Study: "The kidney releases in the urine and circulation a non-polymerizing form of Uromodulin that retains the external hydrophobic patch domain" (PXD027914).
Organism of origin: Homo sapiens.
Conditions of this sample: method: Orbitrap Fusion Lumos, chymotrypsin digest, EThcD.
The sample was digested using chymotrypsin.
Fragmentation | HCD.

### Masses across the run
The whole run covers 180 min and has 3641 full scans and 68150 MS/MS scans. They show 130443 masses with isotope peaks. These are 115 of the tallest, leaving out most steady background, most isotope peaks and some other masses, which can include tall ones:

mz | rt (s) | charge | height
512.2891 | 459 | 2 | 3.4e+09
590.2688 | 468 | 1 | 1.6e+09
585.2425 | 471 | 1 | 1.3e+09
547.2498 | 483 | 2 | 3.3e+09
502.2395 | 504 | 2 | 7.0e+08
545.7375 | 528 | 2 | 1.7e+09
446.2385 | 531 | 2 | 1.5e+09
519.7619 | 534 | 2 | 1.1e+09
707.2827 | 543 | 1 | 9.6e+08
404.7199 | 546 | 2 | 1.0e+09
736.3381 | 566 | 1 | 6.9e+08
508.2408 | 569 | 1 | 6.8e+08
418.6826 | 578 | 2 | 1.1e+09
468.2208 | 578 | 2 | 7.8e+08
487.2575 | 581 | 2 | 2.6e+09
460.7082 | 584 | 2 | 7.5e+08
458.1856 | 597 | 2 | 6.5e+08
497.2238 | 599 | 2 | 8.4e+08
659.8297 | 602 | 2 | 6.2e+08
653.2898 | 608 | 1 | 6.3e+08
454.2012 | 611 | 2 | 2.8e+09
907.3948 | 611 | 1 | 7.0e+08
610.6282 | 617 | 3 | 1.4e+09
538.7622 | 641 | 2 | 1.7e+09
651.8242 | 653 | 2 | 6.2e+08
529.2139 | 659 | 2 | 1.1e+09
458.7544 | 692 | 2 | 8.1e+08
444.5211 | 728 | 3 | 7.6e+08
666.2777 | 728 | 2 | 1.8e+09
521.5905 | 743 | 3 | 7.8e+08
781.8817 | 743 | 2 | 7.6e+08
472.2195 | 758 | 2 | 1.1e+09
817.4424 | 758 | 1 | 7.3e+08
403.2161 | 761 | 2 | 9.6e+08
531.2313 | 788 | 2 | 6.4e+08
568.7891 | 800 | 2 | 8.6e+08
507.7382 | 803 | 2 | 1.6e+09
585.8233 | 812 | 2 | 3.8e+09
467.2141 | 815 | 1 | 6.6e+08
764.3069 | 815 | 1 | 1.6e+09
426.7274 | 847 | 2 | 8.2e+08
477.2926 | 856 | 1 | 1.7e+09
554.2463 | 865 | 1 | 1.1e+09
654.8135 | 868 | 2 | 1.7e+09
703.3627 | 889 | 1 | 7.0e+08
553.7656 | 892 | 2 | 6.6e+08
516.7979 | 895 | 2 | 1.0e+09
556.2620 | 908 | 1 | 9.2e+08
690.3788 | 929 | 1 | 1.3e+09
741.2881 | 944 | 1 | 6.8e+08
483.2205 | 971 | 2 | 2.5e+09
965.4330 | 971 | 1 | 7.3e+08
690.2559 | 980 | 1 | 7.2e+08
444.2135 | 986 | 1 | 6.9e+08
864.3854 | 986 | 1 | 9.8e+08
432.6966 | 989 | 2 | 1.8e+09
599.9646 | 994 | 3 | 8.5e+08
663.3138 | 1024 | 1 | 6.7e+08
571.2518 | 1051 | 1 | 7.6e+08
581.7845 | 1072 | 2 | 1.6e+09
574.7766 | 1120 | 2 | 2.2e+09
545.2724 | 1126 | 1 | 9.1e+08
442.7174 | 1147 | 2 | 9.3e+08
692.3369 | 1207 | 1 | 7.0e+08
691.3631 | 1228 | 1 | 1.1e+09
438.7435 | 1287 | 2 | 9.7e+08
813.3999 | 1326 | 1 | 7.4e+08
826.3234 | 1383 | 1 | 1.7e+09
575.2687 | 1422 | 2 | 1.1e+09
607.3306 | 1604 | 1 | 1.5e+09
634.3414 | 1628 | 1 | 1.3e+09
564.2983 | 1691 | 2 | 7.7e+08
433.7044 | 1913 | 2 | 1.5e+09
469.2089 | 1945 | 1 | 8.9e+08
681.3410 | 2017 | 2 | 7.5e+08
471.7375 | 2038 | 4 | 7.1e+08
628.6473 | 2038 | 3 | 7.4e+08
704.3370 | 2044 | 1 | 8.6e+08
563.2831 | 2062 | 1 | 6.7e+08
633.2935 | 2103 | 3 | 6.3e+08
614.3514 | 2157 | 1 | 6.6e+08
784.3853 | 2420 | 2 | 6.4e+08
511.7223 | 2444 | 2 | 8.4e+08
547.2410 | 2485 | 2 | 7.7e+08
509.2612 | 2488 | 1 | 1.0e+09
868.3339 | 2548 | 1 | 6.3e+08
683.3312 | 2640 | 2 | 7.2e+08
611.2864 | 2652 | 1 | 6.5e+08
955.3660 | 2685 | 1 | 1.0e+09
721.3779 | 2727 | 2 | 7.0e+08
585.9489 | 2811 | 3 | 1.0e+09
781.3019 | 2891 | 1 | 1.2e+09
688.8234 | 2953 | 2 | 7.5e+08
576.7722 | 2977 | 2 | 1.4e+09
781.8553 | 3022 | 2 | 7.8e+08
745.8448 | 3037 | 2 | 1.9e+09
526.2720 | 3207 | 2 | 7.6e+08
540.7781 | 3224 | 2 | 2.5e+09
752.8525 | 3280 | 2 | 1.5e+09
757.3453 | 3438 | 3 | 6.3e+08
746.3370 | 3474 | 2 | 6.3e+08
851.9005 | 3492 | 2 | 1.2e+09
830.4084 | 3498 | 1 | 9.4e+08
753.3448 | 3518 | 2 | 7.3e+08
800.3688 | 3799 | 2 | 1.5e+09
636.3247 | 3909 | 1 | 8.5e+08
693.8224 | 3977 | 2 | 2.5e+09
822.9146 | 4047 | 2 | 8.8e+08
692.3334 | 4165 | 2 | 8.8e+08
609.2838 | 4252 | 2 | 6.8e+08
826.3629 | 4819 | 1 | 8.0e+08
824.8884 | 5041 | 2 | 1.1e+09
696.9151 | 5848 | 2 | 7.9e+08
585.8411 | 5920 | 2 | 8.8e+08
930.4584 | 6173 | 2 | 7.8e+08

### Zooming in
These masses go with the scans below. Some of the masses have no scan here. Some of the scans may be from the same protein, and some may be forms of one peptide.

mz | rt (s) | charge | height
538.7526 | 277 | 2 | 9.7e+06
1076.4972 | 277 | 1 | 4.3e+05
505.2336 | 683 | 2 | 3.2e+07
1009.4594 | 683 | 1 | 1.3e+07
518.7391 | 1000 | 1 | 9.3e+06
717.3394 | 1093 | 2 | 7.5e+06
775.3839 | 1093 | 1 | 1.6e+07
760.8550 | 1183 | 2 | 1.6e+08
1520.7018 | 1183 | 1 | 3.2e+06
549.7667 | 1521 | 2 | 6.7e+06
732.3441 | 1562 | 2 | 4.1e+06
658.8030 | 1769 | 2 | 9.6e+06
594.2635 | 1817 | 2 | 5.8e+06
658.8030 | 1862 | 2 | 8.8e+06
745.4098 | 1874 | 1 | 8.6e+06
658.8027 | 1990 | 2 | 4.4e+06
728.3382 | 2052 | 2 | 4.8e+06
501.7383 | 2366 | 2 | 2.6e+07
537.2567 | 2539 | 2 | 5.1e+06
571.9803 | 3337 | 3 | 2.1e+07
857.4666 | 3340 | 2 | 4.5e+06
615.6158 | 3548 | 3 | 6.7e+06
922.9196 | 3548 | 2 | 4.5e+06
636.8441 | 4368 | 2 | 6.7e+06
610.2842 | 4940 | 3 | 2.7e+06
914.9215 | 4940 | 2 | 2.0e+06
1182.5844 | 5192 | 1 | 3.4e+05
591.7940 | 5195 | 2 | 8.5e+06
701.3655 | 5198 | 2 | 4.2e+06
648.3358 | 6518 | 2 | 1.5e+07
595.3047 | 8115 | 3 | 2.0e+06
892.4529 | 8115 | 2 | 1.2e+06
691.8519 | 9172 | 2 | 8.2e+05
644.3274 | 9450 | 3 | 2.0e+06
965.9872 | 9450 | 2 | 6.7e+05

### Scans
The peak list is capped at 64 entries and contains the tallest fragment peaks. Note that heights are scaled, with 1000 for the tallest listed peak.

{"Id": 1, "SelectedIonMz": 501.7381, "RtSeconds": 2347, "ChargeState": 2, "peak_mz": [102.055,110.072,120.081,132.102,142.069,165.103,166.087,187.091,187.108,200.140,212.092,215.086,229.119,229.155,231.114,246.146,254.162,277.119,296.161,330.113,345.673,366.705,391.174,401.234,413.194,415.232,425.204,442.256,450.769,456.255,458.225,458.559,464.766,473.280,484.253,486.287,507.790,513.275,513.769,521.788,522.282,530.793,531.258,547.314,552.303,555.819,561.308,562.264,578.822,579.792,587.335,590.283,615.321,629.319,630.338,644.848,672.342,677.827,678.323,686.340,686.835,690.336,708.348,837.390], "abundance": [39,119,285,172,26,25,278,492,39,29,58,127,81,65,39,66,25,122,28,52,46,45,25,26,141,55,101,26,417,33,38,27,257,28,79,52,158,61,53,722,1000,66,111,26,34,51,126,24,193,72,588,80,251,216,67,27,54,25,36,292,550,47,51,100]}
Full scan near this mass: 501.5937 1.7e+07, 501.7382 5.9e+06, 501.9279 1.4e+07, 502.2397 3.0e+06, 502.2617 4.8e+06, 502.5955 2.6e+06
Best hit: no confident match

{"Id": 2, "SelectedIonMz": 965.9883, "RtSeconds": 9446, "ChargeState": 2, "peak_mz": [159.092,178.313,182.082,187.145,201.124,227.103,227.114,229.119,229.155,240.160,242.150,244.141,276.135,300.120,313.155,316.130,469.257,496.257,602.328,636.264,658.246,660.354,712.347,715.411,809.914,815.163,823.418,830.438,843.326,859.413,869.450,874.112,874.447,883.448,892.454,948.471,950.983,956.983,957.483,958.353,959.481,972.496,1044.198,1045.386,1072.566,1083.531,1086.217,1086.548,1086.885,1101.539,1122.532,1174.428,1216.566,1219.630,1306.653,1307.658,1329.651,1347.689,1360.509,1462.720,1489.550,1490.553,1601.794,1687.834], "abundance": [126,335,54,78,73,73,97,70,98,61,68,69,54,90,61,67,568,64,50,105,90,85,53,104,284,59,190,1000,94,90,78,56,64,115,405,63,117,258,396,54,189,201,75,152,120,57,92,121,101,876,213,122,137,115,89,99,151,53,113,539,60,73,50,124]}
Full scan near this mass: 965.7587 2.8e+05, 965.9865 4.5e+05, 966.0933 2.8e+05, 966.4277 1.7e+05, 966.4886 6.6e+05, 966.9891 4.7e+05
Best hit: SRASSIIDELFQDRFF
Chance of being right: 99%
Lower-ranked matches: none
Protein: Clusterin (CLU, P10909)
Peak identities: 201.12 [internal SI], 227.11 [b2-NH3], 229.12 [internal ID], 244.14 [b2], 276.14 [internal FQ], 313.16 [y2], 469.26 [y3], 602.33 [b6], 712.35 [y5], 715.41 [b7], 809.91 [b14^2], 830.44 [b8], 859.41 [y6], 874.45 [b15-H2O^2], 883.45 [b15^2], 956.98 [precursor-H2O^2], 957.48 [precursor-NH3^2], 959.48 [b9], 972.50 [y7], 1072.57 [b10], 1083.53 [y8-H2O], 1101.54 [y8], 1216.57 [y9], 1219.63 [b11], 1329.65 [y10], 1347.69 [b12], 1462.72 [b13], 1601.79 [b14-NH3], 1687.83 [y14]

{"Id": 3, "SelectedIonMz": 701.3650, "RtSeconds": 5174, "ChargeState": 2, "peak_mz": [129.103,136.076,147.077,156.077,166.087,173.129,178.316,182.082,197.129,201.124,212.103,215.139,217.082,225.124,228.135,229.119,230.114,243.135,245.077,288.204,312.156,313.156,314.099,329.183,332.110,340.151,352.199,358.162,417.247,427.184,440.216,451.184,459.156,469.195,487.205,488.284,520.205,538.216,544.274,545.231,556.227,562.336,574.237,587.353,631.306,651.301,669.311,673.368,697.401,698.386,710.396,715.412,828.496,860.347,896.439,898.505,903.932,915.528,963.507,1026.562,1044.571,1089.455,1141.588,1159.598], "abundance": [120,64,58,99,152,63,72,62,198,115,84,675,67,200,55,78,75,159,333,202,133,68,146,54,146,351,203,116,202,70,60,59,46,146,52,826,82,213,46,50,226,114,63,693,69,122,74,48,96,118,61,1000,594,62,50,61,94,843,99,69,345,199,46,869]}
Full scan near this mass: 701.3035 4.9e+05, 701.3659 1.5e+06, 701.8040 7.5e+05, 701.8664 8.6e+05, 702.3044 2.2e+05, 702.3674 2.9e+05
Best hit: ELDESLQVAERL
Chance of being right: 99%
Lower-ranked matches: none
Protein: Clusterin (CLU, P10909)
Peak identities: 173.13 [internal SL-CO], 201.12 [internal SL], 215.14 [a2], 217.08 [internal ES], 225.12 [b2-H2O], 228.14 [internal QV], 229.12 [internal LD], 243.14 [b2], 245.08 [internal DE], 288.20 [y2], 314.10 [internal DES-H2O], 329.18 [internal SLQ], 332.11 [internal DES], 340.15 [b3-H2O], 358.16 [b3], 417.25 [y3], 469.20 [b4-H2O], 487.21 [b4], 488.28 [y4], 556.23 [b5-H2O], 574.24 [b5], 587.35 [y5], 669.31 [b6-H2O], 697.40 [y6-H2O], 698.39 [y6-NH3], 715.41 [y6], 828.50 [y7], 896.44 [b8-H2O], 898.51 [y8-NH3], 915.53 [y8], 1026.56 [y9-H2O], 1044.57 [y9], 1141.59 [y10-H2O], 1159.60 [y10]

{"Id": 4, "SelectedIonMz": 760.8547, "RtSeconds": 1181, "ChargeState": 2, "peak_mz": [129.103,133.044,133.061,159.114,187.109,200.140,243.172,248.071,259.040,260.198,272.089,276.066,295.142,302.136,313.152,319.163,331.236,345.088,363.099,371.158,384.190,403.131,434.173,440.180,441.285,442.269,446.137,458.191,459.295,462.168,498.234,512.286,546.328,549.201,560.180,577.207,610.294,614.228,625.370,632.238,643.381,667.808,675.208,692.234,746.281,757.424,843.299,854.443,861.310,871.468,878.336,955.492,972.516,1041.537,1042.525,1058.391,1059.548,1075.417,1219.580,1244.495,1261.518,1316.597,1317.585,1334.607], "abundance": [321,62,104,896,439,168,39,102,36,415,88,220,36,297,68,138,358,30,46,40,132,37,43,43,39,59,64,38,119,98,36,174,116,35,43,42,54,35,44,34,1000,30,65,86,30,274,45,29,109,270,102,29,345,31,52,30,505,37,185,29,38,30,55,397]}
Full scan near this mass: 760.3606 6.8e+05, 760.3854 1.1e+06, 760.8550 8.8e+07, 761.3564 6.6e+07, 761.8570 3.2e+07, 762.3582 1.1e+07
Best hit: SVDC[Carbamidomethyl]STNNPSQAKL
Chance of being right: 99%
Lower-ranked matches: none
Protein: Clusterin (CLU, P10909)
Peak identities: 133.04 [imm(C(cam))], 159.11 [a2], 187.11 [b2], 200.14 [internal AK], 243.17 [y2-NH3], 248.07 [internal C[Carbamidomethyl]S], 260.20 [y2], 276.07 [internal DC[Carbamidomethyl]], 295.14 [internal PSQ-H2O], 302.14 [b3], 313.15 [internal PSQ], 331.24 [y3], 345.09 [internal DC[Carbamidomethyl]S-H2O], 363.10 [internal DC[Carbamidomethyl]S], 384.19 [internal PSQA], 434.17 [a4], 441.29 [y4-H2O], 442.27 [y4-NH3], 459.30 [y4], 462.17 [b4], 512.29 [internal PSQAK], 546.33 [y5], 549.20 [b5], 610.29 [y11^2], 625.37 [y6-H2O], 632.24 [b6-H2O], 643.38 [y6], 667.81 [y12^2], 746.28 [b7-H2O], 757.42 [y7], 854.44 [y8-NH3], 861.31 [b8-NH3], 871.47 [y8], 878.34 [b8], 955.49 [y9-NH3], 972.52 [y9], 1041.54 [y10-H2O], 1042.53 [y10-NH3], 1059.55 [y10], 1219.58 [y11], 1244.50 [b12-NH3], 1261.52 [b12], 1316.60 [y12-H2O], 1317.59 [y12-NH3], 1334.61 [y12]

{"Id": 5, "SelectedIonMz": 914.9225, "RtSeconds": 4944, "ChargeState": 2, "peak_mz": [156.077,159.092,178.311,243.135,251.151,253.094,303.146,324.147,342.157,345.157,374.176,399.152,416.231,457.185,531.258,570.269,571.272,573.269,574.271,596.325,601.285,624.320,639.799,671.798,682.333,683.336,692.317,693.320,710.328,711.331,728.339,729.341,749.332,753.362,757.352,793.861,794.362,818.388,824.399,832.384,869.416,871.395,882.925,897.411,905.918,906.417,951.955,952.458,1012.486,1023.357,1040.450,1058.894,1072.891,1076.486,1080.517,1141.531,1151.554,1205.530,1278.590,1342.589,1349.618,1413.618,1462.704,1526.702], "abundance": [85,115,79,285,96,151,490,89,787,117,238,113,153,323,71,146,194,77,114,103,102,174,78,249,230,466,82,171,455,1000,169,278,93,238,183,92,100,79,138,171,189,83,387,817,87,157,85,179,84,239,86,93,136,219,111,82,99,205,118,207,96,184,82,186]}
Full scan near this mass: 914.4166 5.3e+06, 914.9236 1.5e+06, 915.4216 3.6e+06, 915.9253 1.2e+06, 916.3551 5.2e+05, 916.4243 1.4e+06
Best hit: LEMIHEAQQAM[Oxidation]DIHF
Chance of being right: 99%
Lower-ranked matches: none
Protein: Clusterin (CLU, P10909)
Peak identities: 243.14 [b2], 303.15 [y2], 374.18 [b3], 416.23 [y3], 531.26 [y4], 596.33 [a5], 624.32 [b5], 639.80 [y11-CH4SO^2], 671.80 [y11^2], 728.34 [y12^2], 749.33 [y6], 753.36 [b6], 793.86 [y13^2], 794.36 [y13^2 isotope], 824.40 [b7], 832.38 [b14^2], 882.93 [precursor-CH4SO^2], 905.92 [precursor-H2O^2], 906.42 [precursor-NH3^2], 952.46 [b8], 1012.49 [y9-CH4SO], 1076.49 [y9], 1080.52 [b9], 1141.53 [y10-CH4SO], 1151.55 [b10], 1205.53 [y10], 1278.59 [y11-CH4SO], 1342.59 [y11], 1349.62 [b12-CH4SO], 1413.62 [b12], 1462.70 [b13-CH4SO], 1526.70 [b13]

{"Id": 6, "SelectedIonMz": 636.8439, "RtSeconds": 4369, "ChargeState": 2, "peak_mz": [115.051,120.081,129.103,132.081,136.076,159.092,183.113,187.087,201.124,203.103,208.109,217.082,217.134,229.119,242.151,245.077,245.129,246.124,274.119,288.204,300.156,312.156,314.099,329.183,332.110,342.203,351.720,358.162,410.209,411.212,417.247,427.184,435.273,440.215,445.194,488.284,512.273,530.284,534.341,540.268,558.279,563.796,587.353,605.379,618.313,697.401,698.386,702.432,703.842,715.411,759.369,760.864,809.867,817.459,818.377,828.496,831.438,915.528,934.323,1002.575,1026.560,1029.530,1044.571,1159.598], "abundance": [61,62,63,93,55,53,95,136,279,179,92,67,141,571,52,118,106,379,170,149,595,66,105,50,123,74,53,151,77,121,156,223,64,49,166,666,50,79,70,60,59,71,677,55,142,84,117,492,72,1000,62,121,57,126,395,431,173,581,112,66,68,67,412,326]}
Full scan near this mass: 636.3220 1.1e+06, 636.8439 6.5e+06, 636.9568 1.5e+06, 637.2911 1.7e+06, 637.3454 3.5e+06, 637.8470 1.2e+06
Compared with scan 3, the neutral mass is about 129.04 Da lighter. Recurring here: that scan's y3, y4, y5, y6, y7, y8, y9 and y10. Moved by the same mass: scan 3's b3 to 229.12 (b2 here), b4 to 358.16 (b3 here), b5 to 445.19 (b4 here).
Best hit: LDESLQVAERL
Chance of being right: 99%
Lower-ranked matches: none
Protein: Clusterin (CLU, P10909)
Peak identities: 201.12 [a2], 217.08 [internal ES], 229.12 [b2], 242.15 [internal LQ], 245.08 [internal DE], 288.20 [y2], 300.16 [internal VAE], 314.10 [internal DES-H2O], 329.18 [internal SLQ], 332.11 [internal DES], 358.16 [b3], 417.25 [y3], 427.18 [b4-H2O], 445.19 [b4], 488.28 [y4], 530.28 [a5], 540.27 [b5-H2O], 558.28 [b5], 587.35 [y5], 697.40 [y6-H2O], 698.39 [y6-NH3], 715.41 [y6], 828.50 [y7], 915.53 [y8], 1026.56 [y9-H2O], 1044.57 [y9], 1159.60 [y10]

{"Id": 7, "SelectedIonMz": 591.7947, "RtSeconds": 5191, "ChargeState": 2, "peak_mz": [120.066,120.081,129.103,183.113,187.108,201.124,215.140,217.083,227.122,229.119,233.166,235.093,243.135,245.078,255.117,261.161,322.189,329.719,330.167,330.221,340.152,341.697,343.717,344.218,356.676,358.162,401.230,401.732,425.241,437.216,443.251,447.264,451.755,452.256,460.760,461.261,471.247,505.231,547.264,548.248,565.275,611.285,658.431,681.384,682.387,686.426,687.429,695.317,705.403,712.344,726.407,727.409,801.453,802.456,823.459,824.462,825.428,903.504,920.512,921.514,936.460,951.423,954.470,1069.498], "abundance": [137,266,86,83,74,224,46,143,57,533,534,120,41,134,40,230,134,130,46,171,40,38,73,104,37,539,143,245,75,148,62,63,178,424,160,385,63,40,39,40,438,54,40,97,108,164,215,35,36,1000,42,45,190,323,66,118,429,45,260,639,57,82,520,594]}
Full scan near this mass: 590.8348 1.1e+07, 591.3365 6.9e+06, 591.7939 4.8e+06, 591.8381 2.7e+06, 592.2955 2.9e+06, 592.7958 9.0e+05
Best hit: IDELFQDRF
Chance of being right: 99%
Lower-ranked matches: none
Protein: Clusterin (CLU, P10909)
Peak identities: 120.08 [imm(F)], 201.12 [a2], 215.14 [internal EL-CO], 217.08 [internal DE-CO], 229.12 [b2], 233.17 [internal LF-CO], 243.14 [internal EL], 245.08 [internal DE], 261.16 [internal LF], 322.19 [y2], 330.17 [a3], 340.15 [b3-H2O], 356.68 [y5^2], 358.16 [b3], 437.22 [y3], 443.25 [a4], 471.25 [b4], 505.23 [internal DELF], 547.26 [y4-H2O], 548.25 [y4-NH3], 565.28 [y4], 695.32 [y5-NH3], 712.34 [y5], 825.43 [y6], 936.46 [y7-H2O], 954.47 [y7], 1069.50 [y8]

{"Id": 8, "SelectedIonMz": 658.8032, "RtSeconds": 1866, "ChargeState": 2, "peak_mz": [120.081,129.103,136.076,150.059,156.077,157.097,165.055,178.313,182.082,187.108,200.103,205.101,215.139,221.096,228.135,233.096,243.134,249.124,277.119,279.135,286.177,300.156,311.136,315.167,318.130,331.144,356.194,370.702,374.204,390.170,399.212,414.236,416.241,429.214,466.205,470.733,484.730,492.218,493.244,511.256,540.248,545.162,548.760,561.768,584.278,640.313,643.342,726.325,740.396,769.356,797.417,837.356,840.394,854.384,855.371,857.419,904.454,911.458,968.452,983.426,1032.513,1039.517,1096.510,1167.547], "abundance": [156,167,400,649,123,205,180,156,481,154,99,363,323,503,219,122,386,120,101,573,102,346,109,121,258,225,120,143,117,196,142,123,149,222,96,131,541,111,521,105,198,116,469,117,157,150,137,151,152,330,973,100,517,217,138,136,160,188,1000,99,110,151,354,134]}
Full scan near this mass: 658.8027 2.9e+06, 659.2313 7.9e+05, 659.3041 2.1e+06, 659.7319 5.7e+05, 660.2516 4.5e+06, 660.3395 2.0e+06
Best hit: LEM[Oxidation]IHEAQQAM
Chance of being right: 99%
Lower-ranked matches: none
Protein: Clusterin (CLU, P10909)
Peak identities: 150.06 [y1], 215.14 [a2], 221.10 [y2], 243.13 [b2], 331.14 [y3-H2O], 390.17 [b3], 466.21 [internal HEAQ], 484.73 [b8^2], 540.25 [b9-NH3^2], 548.76 [b9^2], 584.28 [b10^2], 640.31 [b5], 769.36 [b6], 840.39 [b7], 904.45 [b8-CH4SO], 968.45 [b8], 1032.51 [b9-CH4SO], 1096.51 [b9], 1167.55 [b10]

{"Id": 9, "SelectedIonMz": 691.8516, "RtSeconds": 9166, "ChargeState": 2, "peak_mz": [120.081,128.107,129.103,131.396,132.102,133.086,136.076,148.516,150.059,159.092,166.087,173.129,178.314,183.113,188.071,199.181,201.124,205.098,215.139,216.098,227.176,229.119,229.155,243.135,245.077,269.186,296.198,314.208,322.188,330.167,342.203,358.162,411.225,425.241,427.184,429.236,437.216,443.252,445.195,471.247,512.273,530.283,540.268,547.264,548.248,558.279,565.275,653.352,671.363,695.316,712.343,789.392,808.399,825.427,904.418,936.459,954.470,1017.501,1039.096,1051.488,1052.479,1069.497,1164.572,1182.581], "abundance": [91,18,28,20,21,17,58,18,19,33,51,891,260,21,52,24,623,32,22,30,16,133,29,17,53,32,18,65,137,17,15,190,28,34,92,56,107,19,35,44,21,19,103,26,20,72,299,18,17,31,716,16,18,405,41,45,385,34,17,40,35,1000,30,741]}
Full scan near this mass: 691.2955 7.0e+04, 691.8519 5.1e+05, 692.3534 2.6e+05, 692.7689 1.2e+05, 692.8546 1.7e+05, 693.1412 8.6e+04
Against scan 7, this peptide measures about 200.11 Da heavier. Shared peaks include scan 7's y2, y3, y4, y5, y6, y7 and y8. Shifted by that mass: that scan's b2 to 429.24 (b4 here), b3 to 558.28 (b5 here), b4 to 671.36 (b6 here).
Best hit: SIIDELFQDRF
Chance of being right: 99%
Lower-ranked matches: none
Protein: Clusterin (CLU, P10909)
Peak identities: 120.08 [imm(F)], 166.09 [y1], 173.13 [a2], 183.11 [b2-H2O], 199.18 [internal II-CO], 201.12 [b2], 215.14 [internal EL-CO], 227.18 [internal II], 229.12 [internal ID], 243.14 [internal EL], 245.08 [internal DE], 296.20 [b3-H2O], 314.21 [b3], 322.19 [y2], 342.20 [internal IID], 358.16 [internal IDE], 411.23 [b4-H2O], 429.24 [b4], 437.22 [y3], 471.25 [internal IIDE], 530.28 [a5], 540.27 [b5-H2O], 547.26 [y4-H2O], 548.25 [y4-NH3], 558.28 [b5], 565.28 [y4], 653.35 [b6-H2O], 671.36 [b6], 695.32 [y5-NH3], 712.34 [y5], 808.40 [y6-NH3], 825.43 [y6], 936.46 [y7-H2O], 954.47 [y7], 1051.49 [y8-H2O], 1052.48 [y8-NH3], 1069.50 [y8], 1164.57 [y9-H2O], 1182.58 [y9]

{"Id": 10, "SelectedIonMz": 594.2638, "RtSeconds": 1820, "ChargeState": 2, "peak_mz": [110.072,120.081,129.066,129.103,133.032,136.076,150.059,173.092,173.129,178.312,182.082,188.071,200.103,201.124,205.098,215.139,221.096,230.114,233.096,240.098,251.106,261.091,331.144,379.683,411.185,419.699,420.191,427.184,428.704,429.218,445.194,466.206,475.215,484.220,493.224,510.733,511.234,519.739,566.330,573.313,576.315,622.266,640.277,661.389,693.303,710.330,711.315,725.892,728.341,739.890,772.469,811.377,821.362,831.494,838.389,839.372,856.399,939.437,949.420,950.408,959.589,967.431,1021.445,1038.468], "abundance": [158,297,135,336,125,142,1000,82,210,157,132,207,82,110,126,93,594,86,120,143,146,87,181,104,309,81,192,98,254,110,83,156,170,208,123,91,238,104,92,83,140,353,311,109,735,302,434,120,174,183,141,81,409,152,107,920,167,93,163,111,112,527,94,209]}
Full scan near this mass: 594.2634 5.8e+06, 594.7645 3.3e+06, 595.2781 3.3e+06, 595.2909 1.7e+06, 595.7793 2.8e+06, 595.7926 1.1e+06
Relative to scan 8, the neutral mass is about 129.08 Da lighter. Recurring here: scan 8's y1 and y2. Shifted by that mass: scan 8's b3 to 261.09 (b2 here), b5 to 511.23 (b4 here), b6 to 640.28 (b5 here), b7 to 711.32 (b6 here), b8 to 839.37 (b7 here).
Best hit: EMIHEAQQAM
Chance of being right: 99%
Lower-ranked matches: none
Protein: Clusterin (CLU, P10909)
Peak identities: 110.07 [imm(H)], 150.06 [y1], 200.10 [internal AQ], 221.10 [y2], 233.10 [a2], 261.09 [b2], 331.14 [y3-H2O], 411.19 [b7-H2O^2], 420.19 [b7^2], 466.21 [internal HEAQ], 475.22 [b8-H2O^2], 484.22 [b8^2], 493.22 [b4-H2O], 510.73 [b9-H2O^2], 511.23 [b4], 519.74 [b9^2], 622.27 [b5-H2O], 640.28 [b5], 693.30 [b6-H2O], 711.32 [b6], 811.38 [a7], 821.36 [b7-H2O], 839.37 [b7], 939.44 [a8], 949.42 [b8-H2O], 950.41 [b8-NH3], 967.43 [b8], 1021.45 [b9-NH3], 1038.47 [b9]

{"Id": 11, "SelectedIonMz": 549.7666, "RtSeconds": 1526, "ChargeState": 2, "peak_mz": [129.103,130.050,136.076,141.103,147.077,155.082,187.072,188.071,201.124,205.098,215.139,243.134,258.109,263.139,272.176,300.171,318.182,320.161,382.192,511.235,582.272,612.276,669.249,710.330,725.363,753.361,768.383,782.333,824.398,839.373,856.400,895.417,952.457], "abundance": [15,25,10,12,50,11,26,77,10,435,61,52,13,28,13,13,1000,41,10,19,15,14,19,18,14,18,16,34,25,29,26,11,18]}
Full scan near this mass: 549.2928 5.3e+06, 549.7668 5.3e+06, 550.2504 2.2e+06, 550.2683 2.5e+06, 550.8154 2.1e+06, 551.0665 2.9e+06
Relative to scan 5, this peptide measures about 730.31 Da lighter. Recurring here: that scan's b2, b6, b7 and b8. Moved by the same mass: that scan's y11 to 612.28 (y5 here).
Best hit: LEMIHEAQQ
Chance of being right: 99%
Lower-ranked matches: none
Protein: Clusterin (CLU, P10909)
Peak identities: 130.05 [y1-NH3], 147.08 [y1], 215.14 [a2], 243.13 [b2], 258.11 [y2-NH3], 612.28 [y5], 725.36 [y6], 753.36 [b6], 824.40 [b7], 839.37 [y7-NH3], 856.40 [y7], 952.46 [b8]

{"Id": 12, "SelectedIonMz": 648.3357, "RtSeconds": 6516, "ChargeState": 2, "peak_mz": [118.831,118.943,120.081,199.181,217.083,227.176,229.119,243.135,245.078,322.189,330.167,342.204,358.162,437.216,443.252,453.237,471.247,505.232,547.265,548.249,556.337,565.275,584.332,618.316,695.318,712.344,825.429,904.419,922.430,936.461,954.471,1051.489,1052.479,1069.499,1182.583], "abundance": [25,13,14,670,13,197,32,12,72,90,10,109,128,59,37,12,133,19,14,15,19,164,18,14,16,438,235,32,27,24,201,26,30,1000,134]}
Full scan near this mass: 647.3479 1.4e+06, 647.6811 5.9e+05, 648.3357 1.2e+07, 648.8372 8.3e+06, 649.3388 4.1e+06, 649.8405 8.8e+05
Relative to scan 9, the neutral mass is about 87.03 Da lighter. Shared peaks include that scan's y2, y3, y4, y5, y6, y7, y8 and y9. Shifted by that mass: that scan's b3 to 227.18 (b2 here), b4 to 342.20 (b3 here), b5 to 471.25 (b4 here), b6 to 584.33 (b5 here).
Best hit: IIDELFQDRF
Chance of being right: 99%
Lower-ranked matches: none
Protein: Clusterin (CLU, P10909)
Peak identities: 120.08 [imm(F)], 199.18 [a2], 217.08 [internal DE-CO], 227.18 [b2], 229.12 [internal ID], 243.14 [internal EL], 245.08 [internal DE], 322.19 [y2], 342.20 [b3], 358.16 [internal IDE], 437.22 [y3], 443.25 [a4], 453.24 [b4-H2O], 471.25 [b4], 505.23 [internal DELF], 547.27 [y4-H2O], 548.25 [y4-NH3], 556.34 [a5], 565.28 [y4], 584.33 [b5], 695.32 [y5-NH3], 712.34 [y5], 825.43 [y6], 936.46 [y7-H2O], 954.47 [y7], 1051.49 [y8-H2O], 1052.48 [y8-NH3], 1069.50 [y8], 1182.58 [y9]

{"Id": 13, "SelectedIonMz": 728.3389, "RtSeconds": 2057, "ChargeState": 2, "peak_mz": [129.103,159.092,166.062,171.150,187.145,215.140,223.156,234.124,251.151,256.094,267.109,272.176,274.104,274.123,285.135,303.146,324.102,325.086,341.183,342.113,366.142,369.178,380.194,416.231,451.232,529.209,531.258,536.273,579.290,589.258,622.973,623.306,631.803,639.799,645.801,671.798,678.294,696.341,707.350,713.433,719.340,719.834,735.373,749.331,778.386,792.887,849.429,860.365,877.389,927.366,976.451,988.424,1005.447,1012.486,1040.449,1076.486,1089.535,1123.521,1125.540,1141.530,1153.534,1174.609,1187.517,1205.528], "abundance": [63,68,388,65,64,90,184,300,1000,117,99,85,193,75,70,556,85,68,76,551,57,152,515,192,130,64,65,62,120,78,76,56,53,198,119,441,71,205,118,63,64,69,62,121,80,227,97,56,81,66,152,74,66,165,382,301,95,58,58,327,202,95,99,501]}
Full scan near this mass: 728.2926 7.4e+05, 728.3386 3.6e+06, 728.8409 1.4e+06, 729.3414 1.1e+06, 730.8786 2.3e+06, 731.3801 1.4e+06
Against scan 5, this peptide measures about 373.17 Da lighter. Shared peaks include scan 5's y2, y3, y4, y6, y9, y10 and y11^2. Moved by the same mass: that scan's b5 to 251.15 (b2 here), b6 to 380.19 (b3 here), b7 to 451.23 (b4 here), b8 to 579.29 (b5 here), b9 to 707.35 (b6 here).
Best hit: IHEAQQAM[Oxidation]DIHF
Chance of being right: 99%
Lower-ranked matches: none
Protein: Clusterin (CLU, P10909)
Peak identities: 223.16 [a2], 251.15 [b2], 267.11 [internal HE], 285.14 [y2-H2O], 303.15 [y2], 380.19 [b3], 416.23 [y3], 451.23 [b4], 531.26 [y4], 579.29 [b5], 639.80 [y11-CH4SO^2], 645.80 [b11^2], 671.80 [y11^2], 678.29 [y5], 696.34 [precursor-CH4SO^2], 707.35 [b6], 719.34 [precursor-H2O^2], 719.83 [precursor-NH3^2], 749.33 [y6], 778.39 [b7], 860.37 [y7-NH3], 877.39 [y7], 976.45 [b9-CH4SO], 988.42 [y8-NH3], 1005.45 [y8], 1012.49 [y9-CH4SO], 1040.45 [b9], 1076.49 [y9], 1089.54 [b10-CH4SO], 1125.54 [a10], 1141.53 [y10-CH4SO], 1153.53 [b10], 1187.52 [y10-H2O], 1205.53 [y10]

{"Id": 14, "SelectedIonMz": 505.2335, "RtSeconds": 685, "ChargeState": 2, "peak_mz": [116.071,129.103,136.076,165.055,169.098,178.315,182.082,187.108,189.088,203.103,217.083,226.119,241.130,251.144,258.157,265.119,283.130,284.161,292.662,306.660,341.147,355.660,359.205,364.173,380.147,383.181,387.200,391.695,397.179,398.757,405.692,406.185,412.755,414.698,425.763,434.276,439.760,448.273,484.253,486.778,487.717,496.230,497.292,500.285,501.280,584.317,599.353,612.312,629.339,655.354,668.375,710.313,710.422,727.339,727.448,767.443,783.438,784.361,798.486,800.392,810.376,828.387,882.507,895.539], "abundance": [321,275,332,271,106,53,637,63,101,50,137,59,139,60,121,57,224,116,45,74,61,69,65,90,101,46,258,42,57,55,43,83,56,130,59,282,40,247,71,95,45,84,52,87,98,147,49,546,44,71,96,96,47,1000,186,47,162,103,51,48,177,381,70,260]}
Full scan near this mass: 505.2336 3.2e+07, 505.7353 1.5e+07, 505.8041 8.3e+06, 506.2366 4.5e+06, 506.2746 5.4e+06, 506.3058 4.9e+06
Best hit: TREPQDTY
Chance of being right: 90%
Lower-ranked matches: none
Protein: Clusterin (CLU, P10909)
Peak identities: 136.08 [imm(Y)], 182.08 [y1], 189.09 [internal DT-CO], 217.08 [internal DT], 226.12 [internal PQ], 241.13 [b2-NH3], 258.16 [b2], 265.12 [y2-H2O], 283.13 [y2], 306.66 [b5^2], 341.15 [internal PQD], 355.66 [b6-NH3^2], 359.21 [a3], 364.17 [b6^2], 380.15 [y3-H2O], 387.20 [b3], 405.69 [b7-H2O^2], 406.19 [b7-NH3^2], 414.70 [b7^2], 484.25 [b4], 496.23 [precursor-H2O^2], 584.32 [a5], 612.31 [b5], 710.31 [b6-NH3], 727.34 [b6], 800.39 [a7], 810.38 [b7-H2O], 828.39 [b7]

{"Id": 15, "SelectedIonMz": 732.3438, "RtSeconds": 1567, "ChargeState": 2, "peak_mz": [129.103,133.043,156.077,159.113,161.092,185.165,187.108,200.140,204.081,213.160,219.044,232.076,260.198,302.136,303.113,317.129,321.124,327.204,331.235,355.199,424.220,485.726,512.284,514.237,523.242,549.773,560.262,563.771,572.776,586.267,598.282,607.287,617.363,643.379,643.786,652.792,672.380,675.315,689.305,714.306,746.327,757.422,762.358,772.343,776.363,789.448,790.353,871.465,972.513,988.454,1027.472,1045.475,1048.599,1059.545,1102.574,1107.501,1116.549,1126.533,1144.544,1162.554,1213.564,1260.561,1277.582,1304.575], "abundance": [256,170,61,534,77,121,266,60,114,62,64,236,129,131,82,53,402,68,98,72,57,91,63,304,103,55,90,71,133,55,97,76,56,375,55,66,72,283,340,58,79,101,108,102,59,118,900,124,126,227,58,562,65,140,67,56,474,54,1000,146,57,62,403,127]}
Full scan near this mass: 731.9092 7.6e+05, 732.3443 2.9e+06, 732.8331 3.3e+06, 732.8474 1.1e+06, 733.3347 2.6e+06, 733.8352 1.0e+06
Compared with scan 4, this peptide measures about 57.02 Da lighter. The peaks in common include that scan's b3, y2, y3, y6, y7, y8, y9 and y10. Shifted by that mass: scan 4's y11 to 1162.55, y12 to 1277.58.
Best hit: SVDCSTNNPSQAKL
Chance of being right: 99%
Lower-ranked matches: none
Protein: Clusterin (CLU, P10909)
Peak identities: 159.11 [a2], 187.11 [b2], 260.20 [y2], 302.14 [b3], 331.24 [y3], 512.28 [internal PSQAK], 572.78 [y11-H2O^2], 643.38 [y6], 757.42 [y7], 871.47 [y8], 972.51 [y9], 1059.55 [y10], 1144.54 [y11-H2O], 1162.55 [y11], 1260.56 [y12-NH3], 1277.58 [y12]

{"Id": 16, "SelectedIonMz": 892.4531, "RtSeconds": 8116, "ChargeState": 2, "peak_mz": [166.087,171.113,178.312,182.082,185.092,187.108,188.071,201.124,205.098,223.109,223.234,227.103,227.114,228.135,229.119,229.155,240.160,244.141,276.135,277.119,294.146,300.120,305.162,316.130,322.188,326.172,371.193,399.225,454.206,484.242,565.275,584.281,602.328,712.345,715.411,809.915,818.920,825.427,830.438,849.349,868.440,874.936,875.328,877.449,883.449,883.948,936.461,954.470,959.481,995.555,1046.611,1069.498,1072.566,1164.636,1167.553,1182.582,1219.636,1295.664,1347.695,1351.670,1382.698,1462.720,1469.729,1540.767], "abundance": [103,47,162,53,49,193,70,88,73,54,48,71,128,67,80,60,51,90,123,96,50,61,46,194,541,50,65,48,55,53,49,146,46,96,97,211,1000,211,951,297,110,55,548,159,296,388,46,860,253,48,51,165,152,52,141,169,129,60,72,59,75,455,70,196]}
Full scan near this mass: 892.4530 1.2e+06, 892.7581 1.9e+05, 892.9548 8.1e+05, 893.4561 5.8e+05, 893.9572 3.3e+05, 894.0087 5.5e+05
Relative to scan 2, the neutral mass is about 147.07 Da lighter. Shared peaks include that scan's b7, b8, b9, b10, b11, b12, b13 and b14^2. Moved by the same mass: that scan's y2 to 166.09 (y1 here), y3 to 322.19 (y2 here), y5 to 565.28 (y4 here), y6 to 712.35 (y5 here), y7 to 825.43 (y6 here).
Best hit: SRASSIIDELFQDRF
Chance of being right: 99%
Lower-ranked matches: none
Protein: Clusterin (CLU, P10909)
Peak identities: 166.09 [y1], 201.12 [internal SI], 227.11 [b2-NH3], 229.12 [internal ID], 244.14 [b2], 276.14 [internal FQ], 305.16 [y2-NH3], 322.19 [y2], 565.28 [y4], 602.33 [b6], 712.35 [y5], 715.41 [b7], 809.92 [b14^2], 825.43 [y6], 830.44 [b8], 883.45 [precursor-H2O^2], 883.95 [precursor-NH3^2], 936.46 [y7-H2O], 954.47 [y7], 959.48 [b9], 1069.50 [y8], 1072.57 [b10], 1182.58 [y9], 1219.64 [b11], 1295.66 [y10], 1347.70 [b12], 1382.70 [y11], 1462.72 [b13], 1469.73 [y12], 1540.77 [y13]

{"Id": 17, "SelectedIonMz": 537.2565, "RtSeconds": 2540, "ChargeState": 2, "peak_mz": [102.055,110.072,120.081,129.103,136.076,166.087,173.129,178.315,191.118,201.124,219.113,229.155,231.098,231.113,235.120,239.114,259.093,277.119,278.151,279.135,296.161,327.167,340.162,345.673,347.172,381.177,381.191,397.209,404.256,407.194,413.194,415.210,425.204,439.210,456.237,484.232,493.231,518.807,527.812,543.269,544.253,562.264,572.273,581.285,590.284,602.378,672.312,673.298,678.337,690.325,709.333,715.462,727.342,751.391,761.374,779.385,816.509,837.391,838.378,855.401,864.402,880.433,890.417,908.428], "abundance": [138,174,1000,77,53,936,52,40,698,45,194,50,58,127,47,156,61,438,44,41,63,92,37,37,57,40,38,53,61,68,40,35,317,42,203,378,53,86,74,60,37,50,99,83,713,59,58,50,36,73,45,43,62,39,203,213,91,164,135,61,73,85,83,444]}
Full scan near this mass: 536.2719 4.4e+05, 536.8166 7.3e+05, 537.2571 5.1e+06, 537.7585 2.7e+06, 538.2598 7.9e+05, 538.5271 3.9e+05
Best hit: AFQHPPTEF
Chance of being right: 99%
Lower-ranked matches: none
Protein: Clusterin (CLU, P10909)
Peak identities: 102.06 [imm(E)], 110.07 [imm(H)], 120.08 [imm(F)], 166.09 [y1], 191.12 [a2], 219.11 [b2], 231.10 [internal TE], 235.12 [internal HP], 277.12 [y2-H2O], 278.15 [internal PPT-H2O], 296.16 [internal PPT], 347.17 [b3], 381.19 [b7-H2O^2], 413.19 [internal FQH], 425.20 [internal PPTE], 456.24 [a4], 484.23 [b4], 493.23 [y4], 572.27 [y5-H2O], 581.29 [b5], 590.28 [y5], 678.34 [b6], 709.33 [y6-H2O], 727.34 [y6], 751.39 [a7], 761.37 [b7-H2O], 779.39 [b7], 837.39 [y7-H2O], 838.38 [y7-NH3], 855.40 [y7], 880.43 [a8], 890.42 [b8-H2O], 908.43 [b8]

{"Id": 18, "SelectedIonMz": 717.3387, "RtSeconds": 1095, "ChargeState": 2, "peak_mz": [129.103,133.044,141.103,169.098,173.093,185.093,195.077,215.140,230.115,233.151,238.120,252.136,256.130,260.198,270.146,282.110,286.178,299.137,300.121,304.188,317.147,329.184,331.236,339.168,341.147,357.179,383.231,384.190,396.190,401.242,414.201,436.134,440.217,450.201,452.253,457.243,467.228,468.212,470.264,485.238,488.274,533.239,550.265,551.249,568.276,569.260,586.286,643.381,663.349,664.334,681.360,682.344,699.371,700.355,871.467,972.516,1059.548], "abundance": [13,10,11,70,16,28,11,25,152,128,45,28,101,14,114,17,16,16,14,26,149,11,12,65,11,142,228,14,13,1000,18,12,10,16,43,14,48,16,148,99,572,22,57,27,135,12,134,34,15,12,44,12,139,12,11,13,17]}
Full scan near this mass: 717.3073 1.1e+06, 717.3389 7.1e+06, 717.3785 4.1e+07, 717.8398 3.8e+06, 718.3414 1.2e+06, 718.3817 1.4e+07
Relative to scan 15, the neutral mass is about 30.01 Da lighter. The peaks in common include that scan's y2, y3, y6, y8, y9 and y10.
Best hit: VDC[Carbamidomethyl]STNNPSQAKL
Chance of being right: 90%
Lower-ranked matches: none
Protein: Clusterin (CLU, P10909)
Peak identities: 133.04 [imm(C(cam))], 260.20 [y2], 331.24 [y3], 643.38 [y6], 871.47 [y8], 972.52 [y9], 1059.55 [y10]

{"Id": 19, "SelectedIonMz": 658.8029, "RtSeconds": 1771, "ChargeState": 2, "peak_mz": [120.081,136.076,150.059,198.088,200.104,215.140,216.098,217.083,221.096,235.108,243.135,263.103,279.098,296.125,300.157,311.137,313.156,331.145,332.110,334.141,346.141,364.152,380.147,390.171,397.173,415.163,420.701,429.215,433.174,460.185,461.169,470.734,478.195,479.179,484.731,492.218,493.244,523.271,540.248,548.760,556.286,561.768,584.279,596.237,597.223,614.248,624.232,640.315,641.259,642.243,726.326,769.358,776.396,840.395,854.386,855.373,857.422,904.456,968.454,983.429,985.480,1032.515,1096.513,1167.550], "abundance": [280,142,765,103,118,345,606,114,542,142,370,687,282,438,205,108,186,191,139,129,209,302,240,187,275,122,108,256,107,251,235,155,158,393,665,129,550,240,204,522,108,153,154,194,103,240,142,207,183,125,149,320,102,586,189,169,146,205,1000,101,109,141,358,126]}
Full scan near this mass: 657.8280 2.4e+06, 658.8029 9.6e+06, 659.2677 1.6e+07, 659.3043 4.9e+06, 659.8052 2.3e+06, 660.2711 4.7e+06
Same precursor as scan 8, but 2 min earlier. Shared peaks include that scan's b8, b8^2, b9, b9^2, b10, b10^2, y1 and y2.
Best hit: LEM[Oxidation]IHEAQQAM
Chance of being right: 99%
Lower-ranked matches: none
Protein: Clusterin (CLU, P10909)
Peak identities: 150.06 [y1], 200.10 [internal AQ], 215.14 [a2], 221.10 [y2], 243.14 [b2], 331.15 [y3-H2O], 390.17 [b3], 420.70 [b7^2], 460.19 [y4-NH3], 484.73 [b8^2], 540.25 [b9-NH3^2], 548.76 [b9^2], 584.28 [b10^2], 640.32 [b5], 769.36 [b6], 776.40 [b7-CH4SO], 840.40 [b7], 904.46 [b8-CH4SO], 968.45 [b8], 1032.52 [b9-CH4SO], 1096.51 [b9], 1167.55 [b10]

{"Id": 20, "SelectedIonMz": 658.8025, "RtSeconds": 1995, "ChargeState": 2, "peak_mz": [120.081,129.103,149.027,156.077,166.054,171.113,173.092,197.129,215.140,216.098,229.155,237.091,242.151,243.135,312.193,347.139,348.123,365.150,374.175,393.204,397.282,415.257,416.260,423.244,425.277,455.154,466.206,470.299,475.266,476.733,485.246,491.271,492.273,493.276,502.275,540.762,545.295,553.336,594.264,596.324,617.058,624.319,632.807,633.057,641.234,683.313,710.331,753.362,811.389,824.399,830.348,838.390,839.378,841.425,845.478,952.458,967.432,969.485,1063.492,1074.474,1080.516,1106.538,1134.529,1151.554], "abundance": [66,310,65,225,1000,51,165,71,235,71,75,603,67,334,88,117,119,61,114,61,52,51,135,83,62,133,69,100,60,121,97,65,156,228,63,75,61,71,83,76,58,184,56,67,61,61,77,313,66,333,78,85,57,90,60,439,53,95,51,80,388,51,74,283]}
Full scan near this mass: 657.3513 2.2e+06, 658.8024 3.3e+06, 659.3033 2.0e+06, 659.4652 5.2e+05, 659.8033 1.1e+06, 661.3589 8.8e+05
Against scan 5, the neutral mass is about 512.24 Da lighter. The peaks in common include that scan's b2, b3, b5, b6, b7, b8, b9 and b10. Moved by the same mass: that scan's y6 to 237.09 (y2 here), y11 to 830.35 (y7 here).
Best hit: LEMIHEAQQAM[Oxidation]
Chance of being right: 99%
Lower-ranked matches: none
Protein: Clusterin (CLU, P10909)
Peak identities: 166.05 [y1], 173.09 [y2-CH4SO], 215.14 [a2], 237.09 [y2], 243.14 [b2], 347.14 [y3-H2O], 348.12 [y3-NH3], 365.15 [y3], 374.18 [b3], 466.21 [internal HEAQ], 476.73 [b8^2], 540.76 [b9^2], 596.32 [a5], 624.32 [b5], 753.36 [b6], 824.40 [b7], 830.35 [y7], 952.46 [b8], 1063.49 [b9-NH3], 1074.47 [y9], 1080.52 [b9], 1134.53 [b10-NH3], 1151.55 [b10]

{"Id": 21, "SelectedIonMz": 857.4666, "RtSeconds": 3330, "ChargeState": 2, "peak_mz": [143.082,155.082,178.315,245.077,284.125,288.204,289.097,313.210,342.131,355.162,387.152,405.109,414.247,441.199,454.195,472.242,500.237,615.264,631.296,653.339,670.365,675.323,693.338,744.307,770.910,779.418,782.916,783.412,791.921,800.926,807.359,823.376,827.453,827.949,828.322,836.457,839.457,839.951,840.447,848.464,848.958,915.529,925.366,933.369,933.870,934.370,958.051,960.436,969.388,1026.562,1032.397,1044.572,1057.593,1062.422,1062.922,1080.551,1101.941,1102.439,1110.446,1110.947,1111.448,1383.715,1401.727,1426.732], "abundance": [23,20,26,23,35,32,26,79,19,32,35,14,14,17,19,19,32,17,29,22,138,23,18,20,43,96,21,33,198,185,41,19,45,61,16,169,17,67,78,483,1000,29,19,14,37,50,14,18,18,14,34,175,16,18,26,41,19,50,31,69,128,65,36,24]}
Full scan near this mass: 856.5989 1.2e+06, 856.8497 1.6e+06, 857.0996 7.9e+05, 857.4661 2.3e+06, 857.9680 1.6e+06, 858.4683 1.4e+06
Relative to scan 3, this peptide measures about 312.20 Da heavier. Recurring here: scan 3's y2, y8 and y9. Moved by the same mass: that scan's b3 to 670.37 (b5 here).
Best hit: RRELDESLQVAERL
Chance of being right: 90%
Lower-ranked matches: none
Protein: Clusterin (CLU, P10909)
Peak identities: 245.08 [internal DE], 288.20 [y2], 313.21 [b2], 653.34 [b5-NH3], 670.37 [b5], 770.91 [y13-NH3^2], 779.42 [y13^2], 782.92 [b13-H2O^2], 783.41 [b13-NH3^2], 791.92 [b13^2], 848.46 [precursor-H2O^2], 848.96 [precursor-NH3^2], 915.53 [y8], 1026.56 [y9-H2O], 1044.57 [y9], 1383.72 [y12-H2O], 1401.73 [y12], 1426.73 [b12]

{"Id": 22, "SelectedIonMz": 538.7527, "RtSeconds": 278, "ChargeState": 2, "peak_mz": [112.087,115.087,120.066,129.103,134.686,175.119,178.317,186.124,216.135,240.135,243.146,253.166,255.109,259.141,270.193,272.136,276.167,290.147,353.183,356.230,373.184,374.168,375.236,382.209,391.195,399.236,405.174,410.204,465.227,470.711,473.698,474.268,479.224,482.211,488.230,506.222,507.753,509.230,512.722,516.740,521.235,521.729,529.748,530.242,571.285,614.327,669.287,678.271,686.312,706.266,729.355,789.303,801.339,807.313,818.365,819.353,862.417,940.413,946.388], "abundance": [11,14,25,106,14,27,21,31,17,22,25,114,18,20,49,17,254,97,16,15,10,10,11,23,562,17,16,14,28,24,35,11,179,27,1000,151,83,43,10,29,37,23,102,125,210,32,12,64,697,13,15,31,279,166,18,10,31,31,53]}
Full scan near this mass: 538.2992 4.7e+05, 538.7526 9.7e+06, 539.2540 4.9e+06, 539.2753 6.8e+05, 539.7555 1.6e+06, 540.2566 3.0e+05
Best hit: IREGDDDRT
Chance of being right: 99%
Lower-ranked matches: none
Protein: Clusterin (CLU, P10909)
Peak identities: 112.09 [imm(R-NH3)], 120.07 [y1], 253.17 [b2-NH3], 259.14 [y2-NH3], 270.19 [b2], 272.14 [internal DR], 276.17 [y2], 373.18 [y3-H2O], 374.17 [y3-NH3], 382.21 [b3-NH3], 391.20 [y3], 399.24 [b3], 470.71 [b8-NH3^2], 473.70 [y8-NH3^2], 479.22 [b8^2], 482.21 [y8^2], 506.22 [y4], 529.75 [precursor-H2O^2], 530.24 [precursor-NH3^2], 571.29 [b5], 669.29 [b6-NH3], 678.27 [y6], 686.31 [b6], 789.30 [y7-H2O], 801.34 [b7], 807.31 [y7], 940.41 [b8-NH3], 946.39 [y8-NH3]

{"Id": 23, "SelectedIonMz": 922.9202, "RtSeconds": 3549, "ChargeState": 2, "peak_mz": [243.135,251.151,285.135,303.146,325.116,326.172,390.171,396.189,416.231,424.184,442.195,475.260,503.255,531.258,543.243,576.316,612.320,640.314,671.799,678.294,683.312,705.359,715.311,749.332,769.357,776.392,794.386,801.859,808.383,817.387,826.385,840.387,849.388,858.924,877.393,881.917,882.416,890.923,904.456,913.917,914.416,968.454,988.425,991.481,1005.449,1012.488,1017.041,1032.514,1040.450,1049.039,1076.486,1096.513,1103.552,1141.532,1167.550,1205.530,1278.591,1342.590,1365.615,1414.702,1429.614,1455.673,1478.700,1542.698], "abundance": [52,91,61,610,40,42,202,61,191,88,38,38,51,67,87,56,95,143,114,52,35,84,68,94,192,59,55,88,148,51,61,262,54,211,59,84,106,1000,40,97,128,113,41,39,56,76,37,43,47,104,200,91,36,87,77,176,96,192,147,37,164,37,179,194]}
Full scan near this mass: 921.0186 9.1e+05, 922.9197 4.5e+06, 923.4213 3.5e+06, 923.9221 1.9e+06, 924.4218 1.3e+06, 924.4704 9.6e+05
Against scan 5, the neutral mass is about 16.00 Da heavier. The peaks in common include that scan's y2, y3, y4, y6, y9, y10, y11 and y11^2. Shifted by that mass: that scan's b3 to 390.17, b5 to 640.31, b6 to 769.36, b7 to 840.39, b8 to 968.45.
Best hit: LEM[Oxidation]IHEAQQAM[Oxidation]DIHF
Chance of being right: 99%
Lower-ranked matches: none
Protein: Clusterin (CLU, P10909)
Peak identities: 243.14 [b2], 251.15 [internal IH], 285.14 [y2-H2O], 303.15 [y2], 326.17 [b3-CH4SO], 390.17 [b3], 416.23 [y3], 475.26 [a4], 503.26 [b4], 531.26 [y4], 576.32 [b5-CH4SO], 612.32 [a5], 640.31 [b5], 671.80 [y11^2], 678.29 [y5], 705.36 [b6-CH4SO], 715.31 [b12^2], 749.33 [y6], 769.36 [b6], 776.39 [b7-CH4SO], 801.86 [y13^2], 840.39 [b7], 877.39 [y7], 890.92 [precursor-CH4SO^2], 904.46 [b8-CH4SO], 913.92 [precursor-H2O^2], 914.42 [precursor-NH3^2], 968.45 [b8], 988.43 [y8-NH3], 1005.45 [y8], 1012.49 [y9-CH4SO], 1032.51 [b9-CH4SO], 1076.49 [y9], 1096.51 [b9], 1103.55 [b10-CH4SO], 1141.53 [y10-CH4SO], 1167.55 [b10], 1205.53 [y10], 1278.59 [y11-CH4SO], 1342.59 [y11], 1365.62 [b12-CH4SO], 1429.61 [b12], 1455.67 [y12], 1478.70 [b13-CH4SO], 1542.70 [b13]

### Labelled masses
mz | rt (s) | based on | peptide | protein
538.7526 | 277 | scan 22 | IREGDDDRT | CLU
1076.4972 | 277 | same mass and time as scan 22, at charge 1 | IREGDDDRT | CLU
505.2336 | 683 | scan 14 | TREPQDTY | CLU
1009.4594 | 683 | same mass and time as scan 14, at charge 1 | TREPQDTY | CLU
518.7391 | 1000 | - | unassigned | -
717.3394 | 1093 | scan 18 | VDC[Carbamidomethyl]STNNPSQAKL | CLU
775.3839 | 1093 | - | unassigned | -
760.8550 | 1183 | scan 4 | SVDC[Carbamidomethyl]STNNPSQAKL | CLU
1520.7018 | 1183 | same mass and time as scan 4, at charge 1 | SVDC[Carbamidomethyl]STNNPSQAKL | CLU
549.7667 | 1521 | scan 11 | LEMIHEAQQ | CLU
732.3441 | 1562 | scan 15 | SVDCSTNNPSQAKL | CLU
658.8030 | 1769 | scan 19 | LEM[Oxidation]IHEAQQAM | CLU
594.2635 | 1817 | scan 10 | EMIHEAQQAM | CLU
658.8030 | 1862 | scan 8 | LEM[Oxidation]IHEAQQAM | CLU
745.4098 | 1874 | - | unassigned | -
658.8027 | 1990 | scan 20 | LEMIHEAQQAM[Oxidation] | CLU
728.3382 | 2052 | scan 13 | IHEAQQAM[Oxidation]DIHF | CLU
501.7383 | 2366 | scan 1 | unassigned | -
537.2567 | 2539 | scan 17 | AFQHPPTEF | CLU
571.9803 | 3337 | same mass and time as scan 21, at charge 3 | RRELDESLQVAERL | CLU
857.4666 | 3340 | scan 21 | RRELDESLQVAERL | CLU
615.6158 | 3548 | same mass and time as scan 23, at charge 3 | LEM[Oxidation]IHEAQQAM[Oxidation]DIHF | CLU
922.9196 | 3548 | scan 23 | LEM[Oxidation]IHEAQQAM[Oxidation]DIHF | CLU
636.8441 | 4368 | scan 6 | LDESLQVAERL | CLU
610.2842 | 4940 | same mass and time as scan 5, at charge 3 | LEMIHEAQQAM[Oxidation]DIHF | CLU
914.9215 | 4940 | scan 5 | LEMIHEAQQAM[Oxidation]DIHF | CLU
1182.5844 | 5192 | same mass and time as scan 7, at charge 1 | IDELFQDRF | CLU
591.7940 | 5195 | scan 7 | IDELFQDRF | CLU
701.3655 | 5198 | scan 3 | ELDESLQVAERL | CLU
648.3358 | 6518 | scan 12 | IIDELFQDRF | CLU
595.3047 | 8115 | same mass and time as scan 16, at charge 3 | SRASSIIDELFQDRF | CLU
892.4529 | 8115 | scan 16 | SRASSIIDELFQDRF | CLU
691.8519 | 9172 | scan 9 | SIIDELFQDRF | CLU
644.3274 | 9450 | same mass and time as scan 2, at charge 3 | SRASSIIDELFQDRFF | CLU
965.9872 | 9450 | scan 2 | SRASSIIDELFQDRFF | CLU

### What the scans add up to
- Scans 2, 3, 4, 5, 6, 7, 8, 9, 10, 11, 12, 13, 14, 15, 16, 17, 18, 19, 20, 21, 22 and 23: 18 peptides of Clusterin (CLU, P10909). These scans cover residues 181-204, 248-262, 266-283 and 310-337 of its 449 residues.